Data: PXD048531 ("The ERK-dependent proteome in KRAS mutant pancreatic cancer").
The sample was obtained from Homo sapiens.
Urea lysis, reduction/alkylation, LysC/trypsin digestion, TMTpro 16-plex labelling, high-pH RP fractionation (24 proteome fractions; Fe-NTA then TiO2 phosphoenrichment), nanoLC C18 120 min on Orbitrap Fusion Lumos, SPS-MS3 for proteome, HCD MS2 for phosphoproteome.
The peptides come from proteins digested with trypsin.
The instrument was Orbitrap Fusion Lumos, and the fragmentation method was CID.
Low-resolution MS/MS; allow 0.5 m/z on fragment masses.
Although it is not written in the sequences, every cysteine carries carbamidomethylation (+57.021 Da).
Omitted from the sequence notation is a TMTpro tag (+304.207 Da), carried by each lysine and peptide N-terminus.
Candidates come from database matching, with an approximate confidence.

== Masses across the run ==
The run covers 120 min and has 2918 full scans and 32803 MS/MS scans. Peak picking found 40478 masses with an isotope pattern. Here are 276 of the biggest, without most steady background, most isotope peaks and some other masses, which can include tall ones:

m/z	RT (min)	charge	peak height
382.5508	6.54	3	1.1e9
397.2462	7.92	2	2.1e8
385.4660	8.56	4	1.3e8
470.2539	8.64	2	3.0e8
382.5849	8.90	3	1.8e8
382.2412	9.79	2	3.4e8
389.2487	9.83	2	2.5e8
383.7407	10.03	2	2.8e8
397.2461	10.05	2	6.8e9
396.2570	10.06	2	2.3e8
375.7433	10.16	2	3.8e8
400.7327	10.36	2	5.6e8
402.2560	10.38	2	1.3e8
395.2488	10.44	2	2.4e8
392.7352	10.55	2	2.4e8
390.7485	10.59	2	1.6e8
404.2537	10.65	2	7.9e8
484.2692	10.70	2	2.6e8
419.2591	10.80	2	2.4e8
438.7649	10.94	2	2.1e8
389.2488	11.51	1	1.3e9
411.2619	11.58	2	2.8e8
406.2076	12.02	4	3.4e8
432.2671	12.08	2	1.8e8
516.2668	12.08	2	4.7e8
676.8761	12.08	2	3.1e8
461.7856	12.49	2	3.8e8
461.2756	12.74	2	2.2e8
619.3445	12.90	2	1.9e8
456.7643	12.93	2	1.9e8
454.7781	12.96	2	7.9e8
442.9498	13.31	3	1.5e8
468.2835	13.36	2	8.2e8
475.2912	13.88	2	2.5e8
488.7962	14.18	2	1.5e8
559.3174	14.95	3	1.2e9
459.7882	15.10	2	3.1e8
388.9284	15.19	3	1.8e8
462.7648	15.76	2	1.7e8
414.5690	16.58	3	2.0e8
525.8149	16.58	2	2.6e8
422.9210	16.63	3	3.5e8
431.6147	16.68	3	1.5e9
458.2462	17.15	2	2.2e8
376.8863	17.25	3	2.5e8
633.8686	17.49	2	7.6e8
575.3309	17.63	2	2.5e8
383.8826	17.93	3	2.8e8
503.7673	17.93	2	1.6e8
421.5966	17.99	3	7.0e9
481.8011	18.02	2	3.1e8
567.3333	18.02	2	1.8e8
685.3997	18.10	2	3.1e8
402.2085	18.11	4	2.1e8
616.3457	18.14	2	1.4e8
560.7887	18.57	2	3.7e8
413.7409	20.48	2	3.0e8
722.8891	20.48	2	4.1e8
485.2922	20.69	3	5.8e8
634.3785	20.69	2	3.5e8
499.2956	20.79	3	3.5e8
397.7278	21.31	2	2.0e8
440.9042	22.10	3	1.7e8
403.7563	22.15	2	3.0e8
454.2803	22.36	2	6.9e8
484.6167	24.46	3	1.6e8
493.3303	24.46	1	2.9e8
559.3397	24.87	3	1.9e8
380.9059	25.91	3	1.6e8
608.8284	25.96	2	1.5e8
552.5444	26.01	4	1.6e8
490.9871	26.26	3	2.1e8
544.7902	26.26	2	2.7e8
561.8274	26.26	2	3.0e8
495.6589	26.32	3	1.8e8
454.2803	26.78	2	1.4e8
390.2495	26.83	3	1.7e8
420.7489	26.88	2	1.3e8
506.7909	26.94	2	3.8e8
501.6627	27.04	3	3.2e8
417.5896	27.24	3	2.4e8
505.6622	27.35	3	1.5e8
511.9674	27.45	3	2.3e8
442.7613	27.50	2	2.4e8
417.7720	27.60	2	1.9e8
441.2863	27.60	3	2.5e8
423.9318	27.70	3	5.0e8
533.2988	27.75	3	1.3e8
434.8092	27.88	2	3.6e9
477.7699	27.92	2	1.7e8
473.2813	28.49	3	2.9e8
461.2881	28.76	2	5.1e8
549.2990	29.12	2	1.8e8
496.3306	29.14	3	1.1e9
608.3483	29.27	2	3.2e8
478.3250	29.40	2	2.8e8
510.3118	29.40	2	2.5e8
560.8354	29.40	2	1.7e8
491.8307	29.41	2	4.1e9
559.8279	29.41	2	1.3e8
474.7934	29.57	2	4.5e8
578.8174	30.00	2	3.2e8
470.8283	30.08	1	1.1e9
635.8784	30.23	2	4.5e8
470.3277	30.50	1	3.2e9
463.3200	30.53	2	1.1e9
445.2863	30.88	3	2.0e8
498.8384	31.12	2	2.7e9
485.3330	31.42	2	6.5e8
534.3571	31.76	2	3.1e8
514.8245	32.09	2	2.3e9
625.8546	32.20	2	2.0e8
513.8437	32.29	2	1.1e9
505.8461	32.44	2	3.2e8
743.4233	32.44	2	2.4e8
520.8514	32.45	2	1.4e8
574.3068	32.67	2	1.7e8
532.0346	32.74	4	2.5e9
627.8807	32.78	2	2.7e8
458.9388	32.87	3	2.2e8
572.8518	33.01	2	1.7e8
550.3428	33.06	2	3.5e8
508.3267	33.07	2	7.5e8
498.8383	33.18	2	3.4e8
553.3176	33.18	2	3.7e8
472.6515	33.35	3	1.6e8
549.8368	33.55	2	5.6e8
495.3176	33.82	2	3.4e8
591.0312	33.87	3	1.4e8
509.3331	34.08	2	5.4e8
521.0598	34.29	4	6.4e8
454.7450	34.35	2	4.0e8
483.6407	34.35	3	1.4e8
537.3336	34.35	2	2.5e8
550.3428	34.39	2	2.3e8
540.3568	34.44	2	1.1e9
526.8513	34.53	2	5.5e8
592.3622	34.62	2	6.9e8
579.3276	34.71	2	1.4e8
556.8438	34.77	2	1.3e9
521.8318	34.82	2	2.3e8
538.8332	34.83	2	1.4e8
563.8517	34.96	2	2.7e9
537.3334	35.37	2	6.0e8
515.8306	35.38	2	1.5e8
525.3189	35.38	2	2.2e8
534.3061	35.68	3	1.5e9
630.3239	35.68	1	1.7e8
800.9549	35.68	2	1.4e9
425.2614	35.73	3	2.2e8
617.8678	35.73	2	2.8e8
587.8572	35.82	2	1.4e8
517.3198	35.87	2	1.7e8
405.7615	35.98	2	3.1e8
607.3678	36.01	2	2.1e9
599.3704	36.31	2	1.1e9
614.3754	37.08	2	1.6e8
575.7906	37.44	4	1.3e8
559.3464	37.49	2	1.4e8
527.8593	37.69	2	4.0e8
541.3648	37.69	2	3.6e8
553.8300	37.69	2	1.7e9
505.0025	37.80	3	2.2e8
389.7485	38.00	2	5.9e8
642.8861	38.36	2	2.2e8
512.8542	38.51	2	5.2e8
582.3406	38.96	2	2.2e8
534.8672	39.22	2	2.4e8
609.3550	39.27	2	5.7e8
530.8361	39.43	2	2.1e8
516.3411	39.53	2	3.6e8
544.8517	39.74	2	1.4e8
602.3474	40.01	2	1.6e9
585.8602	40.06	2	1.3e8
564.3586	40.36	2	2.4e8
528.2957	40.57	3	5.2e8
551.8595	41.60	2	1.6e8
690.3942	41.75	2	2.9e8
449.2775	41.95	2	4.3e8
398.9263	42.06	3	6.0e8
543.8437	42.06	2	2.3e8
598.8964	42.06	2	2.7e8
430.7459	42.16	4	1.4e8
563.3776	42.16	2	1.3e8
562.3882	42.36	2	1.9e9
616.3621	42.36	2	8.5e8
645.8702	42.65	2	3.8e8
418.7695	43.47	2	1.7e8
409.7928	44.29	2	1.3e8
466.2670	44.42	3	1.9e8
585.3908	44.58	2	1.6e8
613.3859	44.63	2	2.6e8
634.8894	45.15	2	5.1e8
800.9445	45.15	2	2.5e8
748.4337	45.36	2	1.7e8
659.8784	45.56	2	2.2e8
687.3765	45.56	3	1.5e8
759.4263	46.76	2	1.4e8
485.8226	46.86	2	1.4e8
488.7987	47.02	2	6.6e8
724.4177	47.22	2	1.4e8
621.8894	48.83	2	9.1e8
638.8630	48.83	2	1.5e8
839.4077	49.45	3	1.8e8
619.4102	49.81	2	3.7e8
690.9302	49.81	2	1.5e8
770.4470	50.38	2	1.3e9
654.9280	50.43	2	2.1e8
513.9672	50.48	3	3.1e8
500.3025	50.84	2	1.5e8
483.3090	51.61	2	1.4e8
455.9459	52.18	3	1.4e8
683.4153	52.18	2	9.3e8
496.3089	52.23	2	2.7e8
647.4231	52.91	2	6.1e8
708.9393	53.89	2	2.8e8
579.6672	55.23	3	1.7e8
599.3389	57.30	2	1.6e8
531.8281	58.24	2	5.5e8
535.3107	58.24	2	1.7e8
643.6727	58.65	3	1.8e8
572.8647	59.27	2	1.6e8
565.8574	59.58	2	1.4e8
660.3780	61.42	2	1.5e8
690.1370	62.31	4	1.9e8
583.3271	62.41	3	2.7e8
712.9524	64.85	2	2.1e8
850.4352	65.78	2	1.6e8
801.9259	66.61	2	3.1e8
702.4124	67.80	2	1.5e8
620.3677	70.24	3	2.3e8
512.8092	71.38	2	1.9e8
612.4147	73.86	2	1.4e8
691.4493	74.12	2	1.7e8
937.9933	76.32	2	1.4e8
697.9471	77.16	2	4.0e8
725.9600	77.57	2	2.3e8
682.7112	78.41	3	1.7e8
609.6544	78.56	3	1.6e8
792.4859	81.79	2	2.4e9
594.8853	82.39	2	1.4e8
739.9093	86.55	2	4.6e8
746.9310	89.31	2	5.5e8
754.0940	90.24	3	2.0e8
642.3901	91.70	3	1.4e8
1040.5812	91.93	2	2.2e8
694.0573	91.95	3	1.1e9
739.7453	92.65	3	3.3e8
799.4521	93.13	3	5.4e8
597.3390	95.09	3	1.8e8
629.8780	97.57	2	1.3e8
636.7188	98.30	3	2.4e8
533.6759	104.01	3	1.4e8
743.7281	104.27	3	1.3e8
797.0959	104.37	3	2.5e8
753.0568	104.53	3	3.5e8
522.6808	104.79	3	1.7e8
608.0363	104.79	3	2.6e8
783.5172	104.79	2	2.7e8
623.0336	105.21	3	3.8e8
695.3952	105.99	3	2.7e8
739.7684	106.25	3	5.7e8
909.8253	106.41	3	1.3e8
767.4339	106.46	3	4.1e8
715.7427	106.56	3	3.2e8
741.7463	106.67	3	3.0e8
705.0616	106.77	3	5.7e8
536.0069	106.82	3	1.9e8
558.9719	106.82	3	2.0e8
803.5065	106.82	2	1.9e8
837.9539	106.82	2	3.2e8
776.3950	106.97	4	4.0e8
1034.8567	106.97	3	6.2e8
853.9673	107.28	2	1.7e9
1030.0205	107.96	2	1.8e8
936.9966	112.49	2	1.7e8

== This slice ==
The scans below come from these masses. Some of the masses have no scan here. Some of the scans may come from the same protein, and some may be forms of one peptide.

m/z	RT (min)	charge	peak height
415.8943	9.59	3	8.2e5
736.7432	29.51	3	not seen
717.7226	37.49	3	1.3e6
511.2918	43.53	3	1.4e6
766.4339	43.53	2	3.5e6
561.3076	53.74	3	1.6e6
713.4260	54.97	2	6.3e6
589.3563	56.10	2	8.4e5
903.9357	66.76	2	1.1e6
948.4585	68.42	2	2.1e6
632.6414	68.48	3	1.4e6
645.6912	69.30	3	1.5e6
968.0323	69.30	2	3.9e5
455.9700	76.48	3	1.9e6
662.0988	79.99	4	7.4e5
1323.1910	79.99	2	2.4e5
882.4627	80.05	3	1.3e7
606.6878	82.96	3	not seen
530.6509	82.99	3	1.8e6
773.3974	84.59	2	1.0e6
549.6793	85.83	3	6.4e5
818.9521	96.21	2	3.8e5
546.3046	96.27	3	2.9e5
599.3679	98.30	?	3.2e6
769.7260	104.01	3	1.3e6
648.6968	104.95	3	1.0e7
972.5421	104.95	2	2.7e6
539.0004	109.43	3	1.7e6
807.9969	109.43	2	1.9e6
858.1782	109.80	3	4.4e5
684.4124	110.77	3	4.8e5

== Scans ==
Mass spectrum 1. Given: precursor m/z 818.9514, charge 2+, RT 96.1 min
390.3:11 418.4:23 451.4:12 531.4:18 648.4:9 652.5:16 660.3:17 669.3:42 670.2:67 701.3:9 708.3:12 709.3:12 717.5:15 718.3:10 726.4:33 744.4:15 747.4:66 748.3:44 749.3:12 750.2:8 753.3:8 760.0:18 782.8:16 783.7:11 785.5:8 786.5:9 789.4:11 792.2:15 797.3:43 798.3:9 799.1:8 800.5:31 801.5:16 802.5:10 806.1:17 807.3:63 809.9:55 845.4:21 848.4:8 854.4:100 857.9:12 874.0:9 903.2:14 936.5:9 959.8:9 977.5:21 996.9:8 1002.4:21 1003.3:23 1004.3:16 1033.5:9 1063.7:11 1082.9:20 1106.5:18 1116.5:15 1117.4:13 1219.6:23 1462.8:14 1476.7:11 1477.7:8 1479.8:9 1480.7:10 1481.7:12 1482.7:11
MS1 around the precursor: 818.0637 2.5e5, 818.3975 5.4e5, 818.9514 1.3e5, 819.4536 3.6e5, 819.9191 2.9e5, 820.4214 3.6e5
Match: LLGIFEQNQDR, probability 90%
Source protein: Diphosphoinositol polyphosphate phosphohydrolase NUDT4B (NUDT4B, A0A024RBG1) (or a close relative)
Fragment ions: y5 (660.3), y6 (789.4), y7 (936.5), y9 (1106.5), b2 (531.4), b4 (701.3), b5 (848.4), b6 (977.5), b10 (1462.8), a1 (390.3), b1 or y3 (418.4), y10 or b8 (1219.6), precursor-H2O^2 (809.9)

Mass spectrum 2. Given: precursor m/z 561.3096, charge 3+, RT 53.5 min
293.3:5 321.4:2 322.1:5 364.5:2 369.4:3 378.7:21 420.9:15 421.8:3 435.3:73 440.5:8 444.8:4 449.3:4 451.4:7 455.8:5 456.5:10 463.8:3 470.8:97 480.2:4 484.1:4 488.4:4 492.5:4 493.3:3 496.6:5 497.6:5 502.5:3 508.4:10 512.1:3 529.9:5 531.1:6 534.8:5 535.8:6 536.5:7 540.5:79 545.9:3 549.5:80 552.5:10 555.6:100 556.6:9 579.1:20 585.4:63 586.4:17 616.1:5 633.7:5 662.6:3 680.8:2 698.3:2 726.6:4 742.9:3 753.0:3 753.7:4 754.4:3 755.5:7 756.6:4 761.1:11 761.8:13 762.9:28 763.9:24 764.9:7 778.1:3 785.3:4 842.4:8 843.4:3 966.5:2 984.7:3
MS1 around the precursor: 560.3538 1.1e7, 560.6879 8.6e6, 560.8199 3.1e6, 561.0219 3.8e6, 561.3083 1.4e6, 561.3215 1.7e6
Match: ESM(+15.99)ATGSIPITVR, probability 90%
Source protein: DNA replication licensing factor MCM2 (MCM2, P49736)
Fragment ions: y4 (488.4), y5 (585.4), y8 (842.4), b5^2 (420.9), b8^2 (549.5), b8-H2O^2 (540.5), precursor-H2O^3 (555.6), y5 13C (586.4), y8 13C (843.4)

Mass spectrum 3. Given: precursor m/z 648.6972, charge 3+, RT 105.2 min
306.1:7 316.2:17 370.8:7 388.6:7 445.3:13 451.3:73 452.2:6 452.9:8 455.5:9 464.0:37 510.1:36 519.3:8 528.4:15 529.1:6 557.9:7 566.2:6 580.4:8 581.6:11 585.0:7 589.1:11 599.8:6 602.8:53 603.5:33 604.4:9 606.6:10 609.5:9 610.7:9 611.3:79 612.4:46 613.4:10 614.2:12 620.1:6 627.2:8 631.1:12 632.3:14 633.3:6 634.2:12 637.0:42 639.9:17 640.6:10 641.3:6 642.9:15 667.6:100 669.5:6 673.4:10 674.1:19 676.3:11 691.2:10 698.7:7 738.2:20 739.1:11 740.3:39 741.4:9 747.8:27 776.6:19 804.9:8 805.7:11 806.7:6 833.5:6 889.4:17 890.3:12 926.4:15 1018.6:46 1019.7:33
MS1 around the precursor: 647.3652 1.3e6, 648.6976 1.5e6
Match: TLSGLLEWECK, probability 99%
Source protein: Heterogeneous nuclear ribonucleoprotein L-like (HNRNPLL, Q8WVV9)
Fragment ions: y1 (451.3), y2 (611.3), y2^2 (306.1), y3 (740.3), y3^2 (370.8), y4 (926.4), y4^2 (464.0), y5^2 (528.4), y6^2 (585.0), y7^2 (641.3), b2 (519.3), b5 (776.6), b6 (889.4), b6^2 (445.3), b7 (1018.6), b7^2 (510.1), b8^2 (602.8), b9^2 (667.6), precursor-H2O^3 (642.9), y1 13C (452.2), y3 13C (741.4), b6 13C (890.3), b7 13C (1019.7)

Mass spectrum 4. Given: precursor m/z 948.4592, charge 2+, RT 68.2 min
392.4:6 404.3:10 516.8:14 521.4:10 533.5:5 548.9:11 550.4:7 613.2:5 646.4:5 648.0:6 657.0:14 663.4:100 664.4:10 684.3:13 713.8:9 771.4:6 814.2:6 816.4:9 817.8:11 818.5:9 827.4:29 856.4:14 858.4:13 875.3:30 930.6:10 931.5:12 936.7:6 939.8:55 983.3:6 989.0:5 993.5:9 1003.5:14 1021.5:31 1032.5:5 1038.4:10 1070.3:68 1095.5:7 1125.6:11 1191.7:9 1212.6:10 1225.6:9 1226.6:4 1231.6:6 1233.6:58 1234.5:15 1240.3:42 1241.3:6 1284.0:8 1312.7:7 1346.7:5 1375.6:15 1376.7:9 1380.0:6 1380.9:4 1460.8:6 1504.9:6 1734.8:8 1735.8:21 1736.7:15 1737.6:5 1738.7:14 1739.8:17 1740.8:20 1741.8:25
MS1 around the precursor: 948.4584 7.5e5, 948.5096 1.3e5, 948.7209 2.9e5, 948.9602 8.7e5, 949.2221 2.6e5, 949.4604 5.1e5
Match: SEYSSYPDINFNR, probability 99%
Source protein: Poly(ADP-ribose) glycohydrolase (PARG, Q86W56)
Fragment ions: y4 (550.4), y5 (663.4), y7 (875.3), y8 (1038.4), y9 (1125.6), y10 (1212.6), y11 (1375.6), b1 (392.4), b2 (521.4), b3 (684.3), b4 (771.4), b5 (858.4), b6 (1021.5), b8 (1233.6), b9 (1346.7), b10 (1460.8), y5-NH3 (646.4), b6-H2O (1003.5), a6 (993.5), precursor-H2O^2 (939.8), y5 13C (664.4), b8 13C (1234.5), y11 13C (1376.7)

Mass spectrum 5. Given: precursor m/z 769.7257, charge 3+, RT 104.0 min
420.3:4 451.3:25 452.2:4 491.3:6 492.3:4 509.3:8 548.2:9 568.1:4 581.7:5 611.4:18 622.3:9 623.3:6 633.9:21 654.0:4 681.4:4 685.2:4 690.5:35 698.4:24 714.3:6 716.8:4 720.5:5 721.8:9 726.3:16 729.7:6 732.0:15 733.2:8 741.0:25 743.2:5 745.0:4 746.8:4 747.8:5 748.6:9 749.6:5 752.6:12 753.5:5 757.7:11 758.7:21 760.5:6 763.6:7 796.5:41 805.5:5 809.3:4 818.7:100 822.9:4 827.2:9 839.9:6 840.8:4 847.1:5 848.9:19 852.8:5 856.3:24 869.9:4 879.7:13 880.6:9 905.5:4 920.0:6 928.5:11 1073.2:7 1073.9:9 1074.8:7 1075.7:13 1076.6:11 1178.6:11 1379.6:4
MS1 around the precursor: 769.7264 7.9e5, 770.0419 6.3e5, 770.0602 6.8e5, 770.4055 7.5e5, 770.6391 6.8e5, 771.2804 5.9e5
Match: DVASAMQQMLTESCK, probability 90%
Source protein: E3 ubiquitin-protein ligase LRSAM1 (LRSAM1, Q6UWE0)
Fragment ions: y1 (451.3), y2 (611.4), y3 (698.4), y5 (928.5), b1 (420.3), b5 (748.6), b6 (879.7), b9^2 (633.9), b10^2 (690.5), b11^2 (741.0), b12^2 (805.5), b13^2 (848.9), b11-H2O^2 (732.0), b12-H2O^2 (796.5), a2 (491.3), y1 13C (452.2), b5 13C (749.6), b6 13C (880.6)

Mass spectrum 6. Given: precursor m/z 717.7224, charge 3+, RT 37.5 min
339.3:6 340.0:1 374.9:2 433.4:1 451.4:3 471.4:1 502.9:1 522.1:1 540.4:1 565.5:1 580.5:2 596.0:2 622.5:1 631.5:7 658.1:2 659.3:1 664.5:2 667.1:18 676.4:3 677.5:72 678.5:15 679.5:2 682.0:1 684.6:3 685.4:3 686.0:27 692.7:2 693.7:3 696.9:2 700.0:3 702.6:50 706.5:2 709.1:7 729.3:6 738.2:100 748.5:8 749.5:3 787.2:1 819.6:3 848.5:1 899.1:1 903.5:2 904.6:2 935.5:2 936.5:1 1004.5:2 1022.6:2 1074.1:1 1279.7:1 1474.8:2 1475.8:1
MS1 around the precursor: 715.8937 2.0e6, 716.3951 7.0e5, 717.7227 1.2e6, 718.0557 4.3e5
Match: QSSGPSSSPAAAAAPEK, probability 99%
Source protein: CAP-Gly domain-containing linker protein 2 (CLIP2, Q9UDT6)
Fragment ions: y1 (451.4), y3 (677.5), y3^2 (339.3), y4 (748.5), y4^2 (374.9), y5 (819.6), b4 (664.5), b6 (848.5), b7 (935.5), b8 (1022.6), b11^2 (631.5), b12^2 (667.1), b13^2 (702.6), b14 (1474.8), b14^2 (738.2), y3 13C (678.5), y4 13C (749.5), b7 13C (936.5), b14 13C (1475.8)

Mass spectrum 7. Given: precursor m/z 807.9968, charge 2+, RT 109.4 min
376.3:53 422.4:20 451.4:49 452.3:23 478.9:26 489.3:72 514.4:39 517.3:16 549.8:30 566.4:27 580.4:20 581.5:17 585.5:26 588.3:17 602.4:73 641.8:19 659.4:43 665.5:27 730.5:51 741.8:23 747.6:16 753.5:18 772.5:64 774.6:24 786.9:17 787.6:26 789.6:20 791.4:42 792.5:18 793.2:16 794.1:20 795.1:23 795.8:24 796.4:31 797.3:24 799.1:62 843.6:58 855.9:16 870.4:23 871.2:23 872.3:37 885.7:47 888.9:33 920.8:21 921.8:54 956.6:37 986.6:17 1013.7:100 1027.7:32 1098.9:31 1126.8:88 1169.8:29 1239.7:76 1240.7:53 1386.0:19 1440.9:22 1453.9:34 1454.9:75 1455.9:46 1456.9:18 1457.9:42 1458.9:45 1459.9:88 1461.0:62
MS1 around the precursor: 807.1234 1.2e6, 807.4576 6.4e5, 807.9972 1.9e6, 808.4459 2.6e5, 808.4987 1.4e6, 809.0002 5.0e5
Match: ALIQILAAAAAER, probability 99%
Source protein: Poly(ADP-ribose) glycohydrolase (PARG, Q86W56)
Fragment ions: y5 (517.3), y6 (588.3), y7 (659.4), y8 (772.5), y9 (885.7), y10 (1013.7), y11 (1126.8), y12 (1239.7), b1 (376.3), b2 (489.3), b3 (602.4), b4 (730.5), b5 (843.6), b6 (956.6), b7 (1027.7), b8 (1098.9), b9 (1169.8), b12 (1440.9), precursor-H2O^2 (799.1), y12 13C (1240.7)

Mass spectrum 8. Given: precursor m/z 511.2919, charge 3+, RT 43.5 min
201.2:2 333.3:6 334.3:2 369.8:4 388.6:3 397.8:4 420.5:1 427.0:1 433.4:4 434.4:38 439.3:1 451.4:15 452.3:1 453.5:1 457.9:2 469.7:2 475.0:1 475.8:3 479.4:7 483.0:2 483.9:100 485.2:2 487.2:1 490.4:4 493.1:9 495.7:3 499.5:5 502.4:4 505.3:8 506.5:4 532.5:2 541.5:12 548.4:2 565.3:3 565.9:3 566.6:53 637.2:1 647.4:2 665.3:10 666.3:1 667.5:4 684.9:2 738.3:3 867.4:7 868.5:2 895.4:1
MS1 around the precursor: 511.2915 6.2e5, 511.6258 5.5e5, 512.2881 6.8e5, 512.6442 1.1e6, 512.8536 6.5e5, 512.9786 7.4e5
Match: AYQAEVDK, probability 99%
Source protein: CAP-Gly domain-containing linker protein 2 (CLIP2, Q9UDT6)
Fragment ions: y1 (451.4), y2 (566.6), y3 (665.3), y3^2 (333.3), y4^2 (397.8), b3 (667.5), b4 (738.3), b4^2 (369.8), b5 (867.4), b5^2 (434.4), b6^2 (483.9), b7^2 (541.5), precursor-H2O^3 (505.3), y1 13C (452.3), y3 13C (666.3), b5 13C (868.5)

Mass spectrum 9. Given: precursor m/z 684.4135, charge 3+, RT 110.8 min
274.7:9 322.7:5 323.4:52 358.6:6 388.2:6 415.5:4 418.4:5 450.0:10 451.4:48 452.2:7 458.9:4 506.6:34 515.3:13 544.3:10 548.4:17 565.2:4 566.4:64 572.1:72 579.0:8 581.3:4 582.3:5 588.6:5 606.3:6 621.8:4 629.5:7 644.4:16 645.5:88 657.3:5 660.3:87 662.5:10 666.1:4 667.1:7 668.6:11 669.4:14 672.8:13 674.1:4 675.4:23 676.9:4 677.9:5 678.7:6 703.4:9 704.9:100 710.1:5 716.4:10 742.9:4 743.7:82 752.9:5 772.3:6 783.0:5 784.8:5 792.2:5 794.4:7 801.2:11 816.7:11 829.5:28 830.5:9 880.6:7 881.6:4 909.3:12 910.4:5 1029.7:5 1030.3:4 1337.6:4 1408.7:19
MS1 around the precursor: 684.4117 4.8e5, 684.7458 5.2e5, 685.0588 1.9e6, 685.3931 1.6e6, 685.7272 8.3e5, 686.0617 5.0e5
Match: IVQAISLLDDLDK, probability 99%
Source protein: Nucleolar protein 58 (NOP58, Q9Y2X3)
Fragment ions: y1 (451.4), y2 (566.4), y4 (794.4), y5 (909.3), y9^2 (668.6), b1 (418.4), b3 (645.5), b3^2 (323.4), b4 (716.4), b5 (829.5), b6^2 (458.9), b7 (1029.7), b7^2 (515.3), b8^2 (572.1), b9^2 (629.5), b11^2 (743.7), b12^2 (801.2), y2-H2O (548.4), y3-NH3 (662.5), b6-H2O^2 (450.0), b7-H2O^2 (506.6), b10-H2O^2 (677.9), b12-H2O^2 (792.2), y1 13C (452.2), b5 13C (830.5), y5 13C (910.4)

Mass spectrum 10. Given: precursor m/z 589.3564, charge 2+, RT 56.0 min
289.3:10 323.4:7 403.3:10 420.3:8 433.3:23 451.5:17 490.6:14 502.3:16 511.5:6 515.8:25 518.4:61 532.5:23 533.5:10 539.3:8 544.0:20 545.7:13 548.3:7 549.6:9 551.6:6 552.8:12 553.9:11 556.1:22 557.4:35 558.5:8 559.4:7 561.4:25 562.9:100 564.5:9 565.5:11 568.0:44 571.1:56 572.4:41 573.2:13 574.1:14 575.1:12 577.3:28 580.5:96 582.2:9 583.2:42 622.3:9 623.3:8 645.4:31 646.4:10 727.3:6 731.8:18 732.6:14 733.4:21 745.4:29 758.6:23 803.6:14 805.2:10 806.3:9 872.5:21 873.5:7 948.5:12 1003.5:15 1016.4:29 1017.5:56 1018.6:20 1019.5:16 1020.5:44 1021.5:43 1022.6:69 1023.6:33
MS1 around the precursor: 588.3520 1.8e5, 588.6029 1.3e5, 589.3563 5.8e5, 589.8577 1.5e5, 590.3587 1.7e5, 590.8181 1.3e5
Match: QVLLNMR, probability 99%
Source protein: Tyrosine-protein phosphatase non-receptor type 2 (PTPN2, P17706)
Fragment ions: y3 (420.3), y5 (646.4), y6 (745.4), b1 (433.3), b2 (532.5), b3 (645.4), b4 (758.6), b5 (872.5), b6 (1003.5), precursor-H2O^2 (580.5), b2 13C (533.5), b5 13C (873.5)

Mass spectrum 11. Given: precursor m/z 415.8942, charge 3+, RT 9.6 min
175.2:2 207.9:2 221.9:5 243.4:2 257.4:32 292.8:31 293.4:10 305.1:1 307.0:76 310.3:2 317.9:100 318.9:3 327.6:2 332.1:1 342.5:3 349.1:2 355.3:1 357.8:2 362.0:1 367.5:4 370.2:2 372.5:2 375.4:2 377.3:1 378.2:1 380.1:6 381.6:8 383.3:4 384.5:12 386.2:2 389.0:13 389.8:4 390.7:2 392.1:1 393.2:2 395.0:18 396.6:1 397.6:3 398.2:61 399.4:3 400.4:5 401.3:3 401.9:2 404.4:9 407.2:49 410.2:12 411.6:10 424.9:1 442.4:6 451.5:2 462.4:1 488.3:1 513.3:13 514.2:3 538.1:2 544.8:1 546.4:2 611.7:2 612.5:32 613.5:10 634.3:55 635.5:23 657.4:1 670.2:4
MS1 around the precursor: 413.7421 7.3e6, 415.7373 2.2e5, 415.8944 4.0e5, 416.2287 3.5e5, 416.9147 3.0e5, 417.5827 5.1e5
Match: HAVPCTTR, probability 90%
Source protein: Membrane-associated guanylate kinase, WW and PDZ domain-containing protein 1 (MAGI1, Q96QZ7)
Fragment ions: y1 (175.2), y5 (634.3), y5^2 (317.9), y6^2 (367.5), b1 (442.4), b2 (513.3), b2^2 (257.4), b3 (612.5), b3^2 (307.0), precursor-H2O^3 (410.2), b2 13C (514.2), b3 13C (613.5)

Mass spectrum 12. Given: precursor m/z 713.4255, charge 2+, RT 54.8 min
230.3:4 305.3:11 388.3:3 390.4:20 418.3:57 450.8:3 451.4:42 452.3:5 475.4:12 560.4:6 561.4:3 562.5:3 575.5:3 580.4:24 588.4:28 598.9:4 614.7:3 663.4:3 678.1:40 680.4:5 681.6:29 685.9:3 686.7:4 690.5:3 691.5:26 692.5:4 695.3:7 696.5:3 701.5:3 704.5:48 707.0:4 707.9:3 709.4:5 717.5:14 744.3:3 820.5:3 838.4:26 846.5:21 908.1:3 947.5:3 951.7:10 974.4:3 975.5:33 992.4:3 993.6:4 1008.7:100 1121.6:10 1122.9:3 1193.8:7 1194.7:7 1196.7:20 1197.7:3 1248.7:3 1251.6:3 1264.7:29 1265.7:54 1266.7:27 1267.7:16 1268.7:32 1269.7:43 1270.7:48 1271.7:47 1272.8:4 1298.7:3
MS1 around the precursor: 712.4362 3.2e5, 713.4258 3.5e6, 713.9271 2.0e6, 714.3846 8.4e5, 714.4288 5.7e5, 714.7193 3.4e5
Match: IGLEEEK, probability 99%
Source protein: Tyrosine-protein phosphatase non-receptor type 2 (PTPN2, P17706)
Fragment ions: y1 (451.4), y2 (580.4), y3 (709.4), y4 (838.4), y5 (951.7), y6 (1008.7), b1 (418.3), b2 (475.4), b3 (588.4), b4 (717.5), b5 (846.5), b6 (975.5), y4-H2O (820.5), a1 (390.4), a3 (560.4), precursor-H2O^2 (704.5), y1 13C (452.3)

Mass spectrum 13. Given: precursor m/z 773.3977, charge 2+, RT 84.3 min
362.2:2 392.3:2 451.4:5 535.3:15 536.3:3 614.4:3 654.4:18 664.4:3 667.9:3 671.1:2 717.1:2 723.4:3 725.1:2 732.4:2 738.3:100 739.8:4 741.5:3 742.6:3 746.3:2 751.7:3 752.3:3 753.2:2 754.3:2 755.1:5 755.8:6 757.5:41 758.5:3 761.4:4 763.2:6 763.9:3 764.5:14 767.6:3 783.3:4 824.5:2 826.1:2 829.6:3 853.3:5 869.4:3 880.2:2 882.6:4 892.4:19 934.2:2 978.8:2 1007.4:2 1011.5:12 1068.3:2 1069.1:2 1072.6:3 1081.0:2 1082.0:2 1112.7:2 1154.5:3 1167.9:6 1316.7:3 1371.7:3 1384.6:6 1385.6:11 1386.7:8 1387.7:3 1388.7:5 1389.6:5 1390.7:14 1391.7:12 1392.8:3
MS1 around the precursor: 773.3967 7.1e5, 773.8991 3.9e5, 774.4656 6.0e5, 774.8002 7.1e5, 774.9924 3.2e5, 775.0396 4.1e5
Match: SFDEVEGVFGR, probability 99%
Source protein: GRB10-interacting GYF protein 2 (GIGYF2, Q6Y7W6)
Fragment ions: y5 (535.3), y6 (664.4), y8 (892.4), y9 (1007.4), y10 (1154.5), b1 (392.3), b3 (654.4), b4 (783.3), b5 (882.6), b6 (1011.5), b7 (1068.3), b10 (1371.7), y7-NH3 (746.3), precursor-H2O^2 (764.5), y5 13C (536.3)

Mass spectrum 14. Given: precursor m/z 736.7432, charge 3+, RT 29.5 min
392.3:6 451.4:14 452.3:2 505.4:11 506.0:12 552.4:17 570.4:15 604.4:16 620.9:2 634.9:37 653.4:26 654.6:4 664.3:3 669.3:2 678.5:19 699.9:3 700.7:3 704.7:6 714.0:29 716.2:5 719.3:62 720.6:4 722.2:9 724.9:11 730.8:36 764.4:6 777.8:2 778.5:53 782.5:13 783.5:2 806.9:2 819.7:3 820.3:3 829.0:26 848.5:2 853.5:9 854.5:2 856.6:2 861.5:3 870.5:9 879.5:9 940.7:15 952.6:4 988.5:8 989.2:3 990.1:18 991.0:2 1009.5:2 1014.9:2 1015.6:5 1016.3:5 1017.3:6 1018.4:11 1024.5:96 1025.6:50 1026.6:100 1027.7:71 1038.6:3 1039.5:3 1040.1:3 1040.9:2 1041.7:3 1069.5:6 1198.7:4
Match: GKSEEESAETTK, probability 99%
Source protein: ATP-dependent RNA helicase DDX18 (DDX18, Q9NVP1)
Fragment ions: y1 (451.4), y2 (552.4), y3 (653.4), y4 (782.5), y5 (853.5), y6 (940.7), y7 (1069.5), y8 (1198.7), y9^2 (664.3), b4^2 (506.0), b5^2 (570.4), b6^2 (634.9), b7^2 (678.5), b8^2 (714.0), b9^2 (778.5), b10^2 (829.0), b11^2 (879.5), y4-H2O (764.4), b11-H2O^2 (870.5), precursor-H2O^3 (730.8), y1 13C (452.3), y4 13C (783.5), y5 13C (854.5)

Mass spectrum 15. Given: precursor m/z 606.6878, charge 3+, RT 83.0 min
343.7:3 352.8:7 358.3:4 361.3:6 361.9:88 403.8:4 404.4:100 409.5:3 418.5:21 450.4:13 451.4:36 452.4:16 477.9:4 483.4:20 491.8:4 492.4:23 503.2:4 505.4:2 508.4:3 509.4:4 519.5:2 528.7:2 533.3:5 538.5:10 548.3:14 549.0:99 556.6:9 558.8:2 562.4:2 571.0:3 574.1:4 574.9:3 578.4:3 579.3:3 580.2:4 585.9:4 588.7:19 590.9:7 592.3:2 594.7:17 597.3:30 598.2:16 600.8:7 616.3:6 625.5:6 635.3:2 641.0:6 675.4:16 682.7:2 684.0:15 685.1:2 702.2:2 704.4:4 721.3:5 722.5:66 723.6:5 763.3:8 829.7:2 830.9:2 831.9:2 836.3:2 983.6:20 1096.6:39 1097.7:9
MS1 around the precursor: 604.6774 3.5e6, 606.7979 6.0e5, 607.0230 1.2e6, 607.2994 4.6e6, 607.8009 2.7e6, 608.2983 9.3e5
Match: LTDTTFLPSSK, probability 99%
Source protein: WD repeat and coiled-coil-containing protein (WDCP, Q9H6R7)
Fragment ions: y1 (451.4), y2 (538.5), y3 (625.5), y4 (722.5), y4^2 (361.9), b2 (519.5), b6 (983.6), b7 (1096.6), b7^2 (549.0), b8^2 (597.3), b9^2 (641.0), b10-H2O^2 (675.4), y5^2 or b1 (418.5), y4 13C (723.6), b7 13C (1097.7)

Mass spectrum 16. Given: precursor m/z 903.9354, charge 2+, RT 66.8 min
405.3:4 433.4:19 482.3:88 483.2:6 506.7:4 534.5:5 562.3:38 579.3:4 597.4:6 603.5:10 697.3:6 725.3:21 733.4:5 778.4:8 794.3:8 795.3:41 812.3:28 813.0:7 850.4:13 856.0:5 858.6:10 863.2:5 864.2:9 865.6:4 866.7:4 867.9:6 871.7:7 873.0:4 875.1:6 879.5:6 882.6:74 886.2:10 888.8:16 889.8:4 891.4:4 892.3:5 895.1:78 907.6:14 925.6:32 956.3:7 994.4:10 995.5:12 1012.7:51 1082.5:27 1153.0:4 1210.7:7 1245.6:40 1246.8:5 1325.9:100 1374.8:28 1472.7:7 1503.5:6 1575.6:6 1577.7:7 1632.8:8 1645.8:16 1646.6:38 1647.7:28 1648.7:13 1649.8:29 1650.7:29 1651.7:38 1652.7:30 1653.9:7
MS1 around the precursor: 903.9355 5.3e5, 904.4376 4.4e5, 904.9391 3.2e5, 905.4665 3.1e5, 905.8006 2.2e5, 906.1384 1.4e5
Match: QEYSISPTDFCR, probability 99%
Source protein: Mitochondrial Rho GTPase 1 (RHOT1, Q8IXI2)
Fragment ions: y3 (482.3), y4 (597.4), y6 (795.3), y7 (882.6), y8 (995.5), y9 (1082.5), y10 (1245.6), y11 (1374.8), b1 (433.4), b2 (562.3), b3 (725.3), b4 (812.3), b5 (925.6), b6 (1012.7), b8 (1210.7), b9 (1325.9), b10 (1472.7), b11 (1632.8), y4-H2O (579.3), y6-NH3 (778.4), b4-H2O (794.3), b5-H2O (907.6), a1 (405.3), a2 (534.5), a3 (697.3), precursor-H2O^2 (895.1), y3 13C (483.2), y10 13C (1246.8)

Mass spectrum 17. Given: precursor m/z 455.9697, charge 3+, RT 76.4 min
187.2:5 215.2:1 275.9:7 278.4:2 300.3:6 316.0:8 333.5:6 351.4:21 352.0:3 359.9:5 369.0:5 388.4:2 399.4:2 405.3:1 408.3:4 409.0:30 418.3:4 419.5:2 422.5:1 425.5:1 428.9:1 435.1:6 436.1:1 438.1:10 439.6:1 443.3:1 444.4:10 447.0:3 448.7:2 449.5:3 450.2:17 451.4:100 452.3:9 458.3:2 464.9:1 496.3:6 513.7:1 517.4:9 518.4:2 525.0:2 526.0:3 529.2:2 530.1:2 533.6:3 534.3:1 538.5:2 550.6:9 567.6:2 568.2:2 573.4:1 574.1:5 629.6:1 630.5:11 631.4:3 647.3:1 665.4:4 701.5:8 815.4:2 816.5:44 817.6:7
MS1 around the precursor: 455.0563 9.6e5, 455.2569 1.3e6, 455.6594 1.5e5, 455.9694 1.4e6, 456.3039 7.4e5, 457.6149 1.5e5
Match: IVLADVK, probability 85%; alternatively IVIADVK, probability 15%
Leucine and isoleucine cannot be told apart here.
Source protein: RNA-binding protein PNO1 (PNO1, Q9NRX1) (or a close relative)
Fragment ions under the best match: y1 (451.4), y2 (550.6), y3 (665.4), y4^2 (369.0), b1 (418.3), b2 (517.4), b3 (630.5), b3^2 (316.0), b4 (701.5), b4^2 (351.4), b5 (816.5), b5^2 (409.0), precursor-H2O^3 (450.2), y1 13C (452.3), b2 13C (518.4), b3 13C (631.4), b5 13C (817.6)

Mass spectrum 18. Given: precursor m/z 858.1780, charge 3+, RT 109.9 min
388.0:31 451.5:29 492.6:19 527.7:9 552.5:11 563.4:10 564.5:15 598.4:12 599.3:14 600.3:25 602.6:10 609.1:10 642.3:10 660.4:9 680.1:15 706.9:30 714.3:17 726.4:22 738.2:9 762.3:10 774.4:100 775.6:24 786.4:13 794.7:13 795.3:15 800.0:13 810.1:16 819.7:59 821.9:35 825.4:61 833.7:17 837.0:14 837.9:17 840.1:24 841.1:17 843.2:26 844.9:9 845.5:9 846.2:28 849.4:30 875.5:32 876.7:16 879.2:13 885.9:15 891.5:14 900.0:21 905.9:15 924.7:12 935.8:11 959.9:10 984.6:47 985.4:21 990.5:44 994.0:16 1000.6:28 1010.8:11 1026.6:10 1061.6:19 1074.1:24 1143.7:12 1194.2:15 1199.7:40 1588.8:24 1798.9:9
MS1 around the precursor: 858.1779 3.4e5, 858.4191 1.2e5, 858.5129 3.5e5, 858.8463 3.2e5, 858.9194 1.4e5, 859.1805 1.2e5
Match: IALCLPNICTQPIPLLK, probability 99%
Source protein: Poly(ADP-ribose) glycohydrolase (PARG, Q86W56)
Fragment ions: y1 (451.5), y2 (564.5), y4 (774.4), y4^2 (388.0), y6 (984.6), y12^2 (849.4), y13^2 (905.9), b3 (602.6), b4 (762.3), b5 (875.5), b8 (1199.7), b8^2 (600.3), b11 (1588.8), b11^2 (795.3), b13 (1798.9), b13^2 (900.0), b16^2 (1061.6), y3-NH3 (660.4), y4 13C (775.6), y6 13C (985.4)

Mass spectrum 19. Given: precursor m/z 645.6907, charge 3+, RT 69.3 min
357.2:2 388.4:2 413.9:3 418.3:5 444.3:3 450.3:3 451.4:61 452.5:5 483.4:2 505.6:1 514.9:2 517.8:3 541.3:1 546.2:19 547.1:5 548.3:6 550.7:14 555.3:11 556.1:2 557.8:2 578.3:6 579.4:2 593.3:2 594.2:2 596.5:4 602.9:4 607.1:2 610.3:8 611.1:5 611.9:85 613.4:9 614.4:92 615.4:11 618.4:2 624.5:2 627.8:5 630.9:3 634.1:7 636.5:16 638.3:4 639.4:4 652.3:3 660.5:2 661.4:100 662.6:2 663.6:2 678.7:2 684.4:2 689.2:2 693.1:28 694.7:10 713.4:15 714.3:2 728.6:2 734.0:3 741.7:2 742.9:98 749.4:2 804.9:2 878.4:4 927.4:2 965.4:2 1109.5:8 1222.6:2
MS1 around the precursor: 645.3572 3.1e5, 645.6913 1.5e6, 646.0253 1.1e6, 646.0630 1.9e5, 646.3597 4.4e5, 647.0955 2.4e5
Match: ISEDESSGLVYK, probability 99%
Source protein: Bridge-like lipid transfer protein family member 3B (BLTP3B, A0JNW5)
Fragment ions: y1 (451.4), y2 (614.4), y3 (713.4), y4^2 (413.9), b1 (418.3), b4 (749.4), b5 (878.4), b6 (965.4), b6^2 (483.4), b8 (1109.5), b8^2 (555.3), b9 (1222.6), b9^2 (611.9), b10^2 (661.4), b11^2 (742.9), y2-H2O (596.5), b7-H2O^2 (517.8), b8-H2O^2 (546.2), b9-H2O^2 (602.9), y1 13C (452.5), y2 13C (615.4), y3 13C (714.3)

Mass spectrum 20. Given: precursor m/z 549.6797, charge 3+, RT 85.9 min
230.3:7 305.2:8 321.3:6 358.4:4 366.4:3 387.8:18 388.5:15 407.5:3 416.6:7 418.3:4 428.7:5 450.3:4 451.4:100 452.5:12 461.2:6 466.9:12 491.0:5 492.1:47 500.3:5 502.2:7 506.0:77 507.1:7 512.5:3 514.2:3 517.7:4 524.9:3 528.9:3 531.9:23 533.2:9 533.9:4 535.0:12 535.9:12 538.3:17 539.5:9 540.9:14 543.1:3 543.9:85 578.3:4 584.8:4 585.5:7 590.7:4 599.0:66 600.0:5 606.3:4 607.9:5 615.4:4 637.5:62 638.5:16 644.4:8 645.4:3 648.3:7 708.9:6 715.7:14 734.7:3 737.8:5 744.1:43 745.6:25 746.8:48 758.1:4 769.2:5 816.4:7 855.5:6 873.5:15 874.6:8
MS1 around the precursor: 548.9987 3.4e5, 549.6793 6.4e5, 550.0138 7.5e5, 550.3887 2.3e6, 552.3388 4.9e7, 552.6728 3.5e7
Match: LLLATGHWK, probability 99%
Source protein: Tubulin--tyrosine ligase (TTL, Q8NG68)
Fragment ions: y1 (451.4), y2 (637.5), y3^2 (387.8), y4^2 (416.6), y5^2 (466.9), y8^2 (615.4), b1 (418.3), b3 (644.4), b4 (715.7), b6 (873.5), b7^2 (506.0), b8^2 (599.0), precursor-H2O^3 (543.9), y1 13C (452.5), y2 13C (638.5), b3 13C (645.4), b6 13C (874.6)

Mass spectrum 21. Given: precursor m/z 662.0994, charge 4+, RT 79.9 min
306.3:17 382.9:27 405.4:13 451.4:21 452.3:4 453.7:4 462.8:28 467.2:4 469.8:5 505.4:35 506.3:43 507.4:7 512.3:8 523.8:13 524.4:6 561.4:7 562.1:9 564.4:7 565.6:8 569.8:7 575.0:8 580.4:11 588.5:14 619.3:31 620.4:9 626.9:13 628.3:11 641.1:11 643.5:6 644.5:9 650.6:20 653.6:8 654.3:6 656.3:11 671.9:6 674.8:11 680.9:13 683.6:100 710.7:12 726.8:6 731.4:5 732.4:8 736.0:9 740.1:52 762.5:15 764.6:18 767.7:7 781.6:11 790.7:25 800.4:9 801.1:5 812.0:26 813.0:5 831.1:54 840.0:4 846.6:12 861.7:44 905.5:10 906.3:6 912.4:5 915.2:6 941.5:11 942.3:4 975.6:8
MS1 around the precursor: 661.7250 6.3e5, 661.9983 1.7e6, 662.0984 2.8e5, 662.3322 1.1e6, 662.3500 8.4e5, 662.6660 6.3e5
Match: ANATVDGLEQGYVVCPSEK, probability 99%
Source protein: ATP-dependent RNA helicase DDX18 (DDX18, Q9NVP1)
Fragment ions: y1 (451.4), y2 (580.4), y4 (764.6), y4^2 (382.9), y5^2 (462.8), y6^2 (512.3), y10^2 (736.0), y11^2 (800.4), b3 (561.4), b9^2 (588.5), b11^2 (680.9), b12^2 (762.5), b13^2 (812.0), b14^2 (861.7), b15^2 (941.5), a7 (905.5), y1 13C (452.3)

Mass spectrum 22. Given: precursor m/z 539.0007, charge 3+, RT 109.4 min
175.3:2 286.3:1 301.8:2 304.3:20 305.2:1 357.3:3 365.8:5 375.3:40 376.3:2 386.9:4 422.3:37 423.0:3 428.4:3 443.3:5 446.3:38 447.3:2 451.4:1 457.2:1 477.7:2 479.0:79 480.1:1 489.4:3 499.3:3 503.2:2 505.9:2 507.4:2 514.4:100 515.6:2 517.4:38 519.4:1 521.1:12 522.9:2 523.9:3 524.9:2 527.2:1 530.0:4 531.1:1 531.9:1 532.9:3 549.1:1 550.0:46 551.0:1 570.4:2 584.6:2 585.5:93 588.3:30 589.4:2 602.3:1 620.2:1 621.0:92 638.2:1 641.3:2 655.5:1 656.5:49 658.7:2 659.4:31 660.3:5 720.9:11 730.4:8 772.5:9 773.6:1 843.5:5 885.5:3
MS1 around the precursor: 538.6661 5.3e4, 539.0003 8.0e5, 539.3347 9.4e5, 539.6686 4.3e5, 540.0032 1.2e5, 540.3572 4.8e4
Same neutral mass as scan 7, at another charge and at about the same time. Shared peaks include that scan's b2, b4, b5, y5, y6, y7, y8 and y9.
Match: ALIQILAAAAAER, probability 99%
Source protein: Poly(ADP-ribose) glycohydrolase (PARG, Q86W56)
Fragment ions: y1 (175.3), y2 (304.3), y3 (375.3), y4 (446.3), y5 (517.4), y6 (588.3), y7 (659.4), y8 (772.5), y8^2 (386.9), y9 (885.5), y9^2 (443.3), y10^2 (507.4), b2 (489.4), b4 (730.4), b5 (843.5), b6^2 (479.0), b7^2 (514.4), b8^2 (550.0), b9^2 (585.5), b11^2 (656.5), b12^2 (720.9), y3-H2O (357.3), y4-H2O (428.4), y5-H2O (499.3), y4 13C (447.3), y6 13C (589.4), y7 13C (660.3), y8 13C (773.6)

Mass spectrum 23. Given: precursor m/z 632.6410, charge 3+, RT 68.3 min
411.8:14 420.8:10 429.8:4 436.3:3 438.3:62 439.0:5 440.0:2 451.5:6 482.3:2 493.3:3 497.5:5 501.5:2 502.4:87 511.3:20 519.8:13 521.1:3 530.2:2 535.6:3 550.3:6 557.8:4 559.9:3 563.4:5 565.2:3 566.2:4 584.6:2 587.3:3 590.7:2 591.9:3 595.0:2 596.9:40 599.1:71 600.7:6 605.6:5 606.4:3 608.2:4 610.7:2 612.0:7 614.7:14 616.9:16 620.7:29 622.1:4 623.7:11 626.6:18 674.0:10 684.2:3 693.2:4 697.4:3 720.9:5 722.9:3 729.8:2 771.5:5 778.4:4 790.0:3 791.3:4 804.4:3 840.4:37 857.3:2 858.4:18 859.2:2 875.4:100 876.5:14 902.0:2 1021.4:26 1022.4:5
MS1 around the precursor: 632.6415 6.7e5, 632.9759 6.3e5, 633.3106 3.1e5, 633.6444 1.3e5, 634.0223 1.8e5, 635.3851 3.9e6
The same neutral mass as scan 4, at another charge and at about the same time. The peaks in common include scan 4's b3, b4, b5, b6, y4 and y7.
Match: SEYSSYPDINFNR, probability 99%
Source protein: Poly(ADP-ribose) glycohydrolase (PARG, Q86W56)
Fragment ions: y3 (436.3), y4 (550.3), y6 (778.4), y7 (875.4), y7^2 (438.3), y8^2 (519.8), y9^2 (563.4), b3 (684.2), b4 (771.5), b5 (858.4), b6 (1021.4), b9^2 (674.0), b5-H2O (840.4), b6-H2O^2 (502.4), a2 (493.3), precursor-H2O^3 (626.6), b5 13C (859.2), y7 13C (876.5), b6 13C (1022.4)

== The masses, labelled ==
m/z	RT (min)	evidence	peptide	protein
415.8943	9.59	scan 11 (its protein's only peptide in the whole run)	HAVPCTTR	MAGI1 (rests on one peptide)
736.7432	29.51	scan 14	GKSEEESAETTK	DDX18
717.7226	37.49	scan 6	QSSGPSSSPAAAAAPEK	CLIP2
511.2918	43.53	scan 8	AYQAEVDK	CLIP2
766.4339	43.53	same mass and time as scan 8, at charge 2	AYQAEVDK	CLIP2
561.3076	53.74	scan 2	ESM(+15.99)ATGSIPITVR	MCM2
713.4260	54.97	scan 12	IGLEEEK	PTPN2
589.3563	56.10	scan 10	QVLLNMR	PTPN2
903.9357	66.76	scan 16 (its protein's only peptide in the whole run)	QEYSISPTDFCR	RHOT1 (rests on one peptide)
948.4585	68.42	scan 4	SEYSSYPDINFNR	PARG
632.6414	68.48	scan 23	SEYSSYPDINFNR	PARG
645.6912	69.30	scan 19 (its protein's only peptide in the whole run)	ISEDESSGLVYK	BLTP3B (rests on one peptide)
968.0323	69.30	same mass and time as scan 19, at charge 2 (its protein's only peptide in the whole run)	ISEDESSGLVYK	BLTP3B (rests on one peptide)
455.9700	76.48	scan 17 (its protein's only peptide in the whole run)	IVLADVK	PNO1 (or a close relative) (rests on one peptide)
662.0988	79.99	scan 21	ANATVDGLEQGYVVCPSEK	DDX18
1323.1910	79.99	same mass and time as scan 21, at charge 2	ANATVDGLEQGYVVCPSEK	DDX18
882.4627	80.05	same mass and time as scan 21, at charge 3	ANATVDGLEQGYVVCPSEK	DDX18
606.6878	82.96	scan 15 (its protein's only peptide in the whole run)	LTDTTFLPSSK	WDCP (rests on one peptide)
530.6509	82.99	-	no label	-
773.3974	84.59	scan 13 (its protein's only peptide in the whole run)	SFDEVEGVFGR	GIGYF2 (rests on one peptide)
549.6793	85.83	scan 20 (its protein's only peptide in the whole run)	LLLATGHWK	TTL (rests on one peptide)
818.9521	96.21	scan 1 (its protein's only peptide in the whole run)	LLGIFEQNQDR	NUDT4B (or a close relative) (rests on one peptide)
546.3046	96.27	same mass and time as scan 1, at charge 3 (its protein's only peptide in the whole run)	LLGIFEQNQDR	NUDT4B (or a close relative) (rests on one peptide)
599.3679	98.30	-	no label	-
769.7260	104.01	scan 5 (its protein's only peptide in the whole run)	DVASAMQQMLTESCK	LRSAM1 (rests on one peptide)
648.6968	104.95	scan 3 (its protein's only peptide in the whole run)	TLSGLLEWECK	HNRNPLL (rests on one peptide)
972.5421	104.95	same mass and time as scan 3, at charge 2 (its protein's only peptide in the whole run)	TLSGLLEWECK	HNRNPLL (rests on one peptide)
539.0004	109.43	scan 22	ALIQILAAAAAER	PARG
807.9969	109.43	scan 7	ALIQILAAAAAER	PARG
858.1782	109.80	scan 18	IALCLPNICTQPIPLLK	PARG
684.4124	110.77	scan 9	IVQAISLLDDLDK	NOP58

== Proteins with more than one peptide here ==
- Scans 4, 7, 18, 22 and 23: 3 peptides of Poly(ADP-ribose) glycohydrolase (PARG, Q86W56). These scans cover residues 600-616, 651-663 and 883-895 of its 976 residues.
- Scans 6 and 8: 2 peptides of CAP-Gly domain-containing linker protein 2 (CLIP2, Q9UDT6). These scans cover residues 47-63 and 573-580 of its 1046 residues.
- Scans 10 and 12: 2 peptides of Tyrosine-protein phosphatase non-receptor type 2 (PTPN2, P17706). These scans cover residues 246-252 and 318-324 of its 415 residues.
- Scans 14 and 21: 2 peptides of ATP-dependent RNA helicase DDX18 (DDX18, Q9NVP1). These scans cover residues 134-145 and 393-411 of its 670 residues.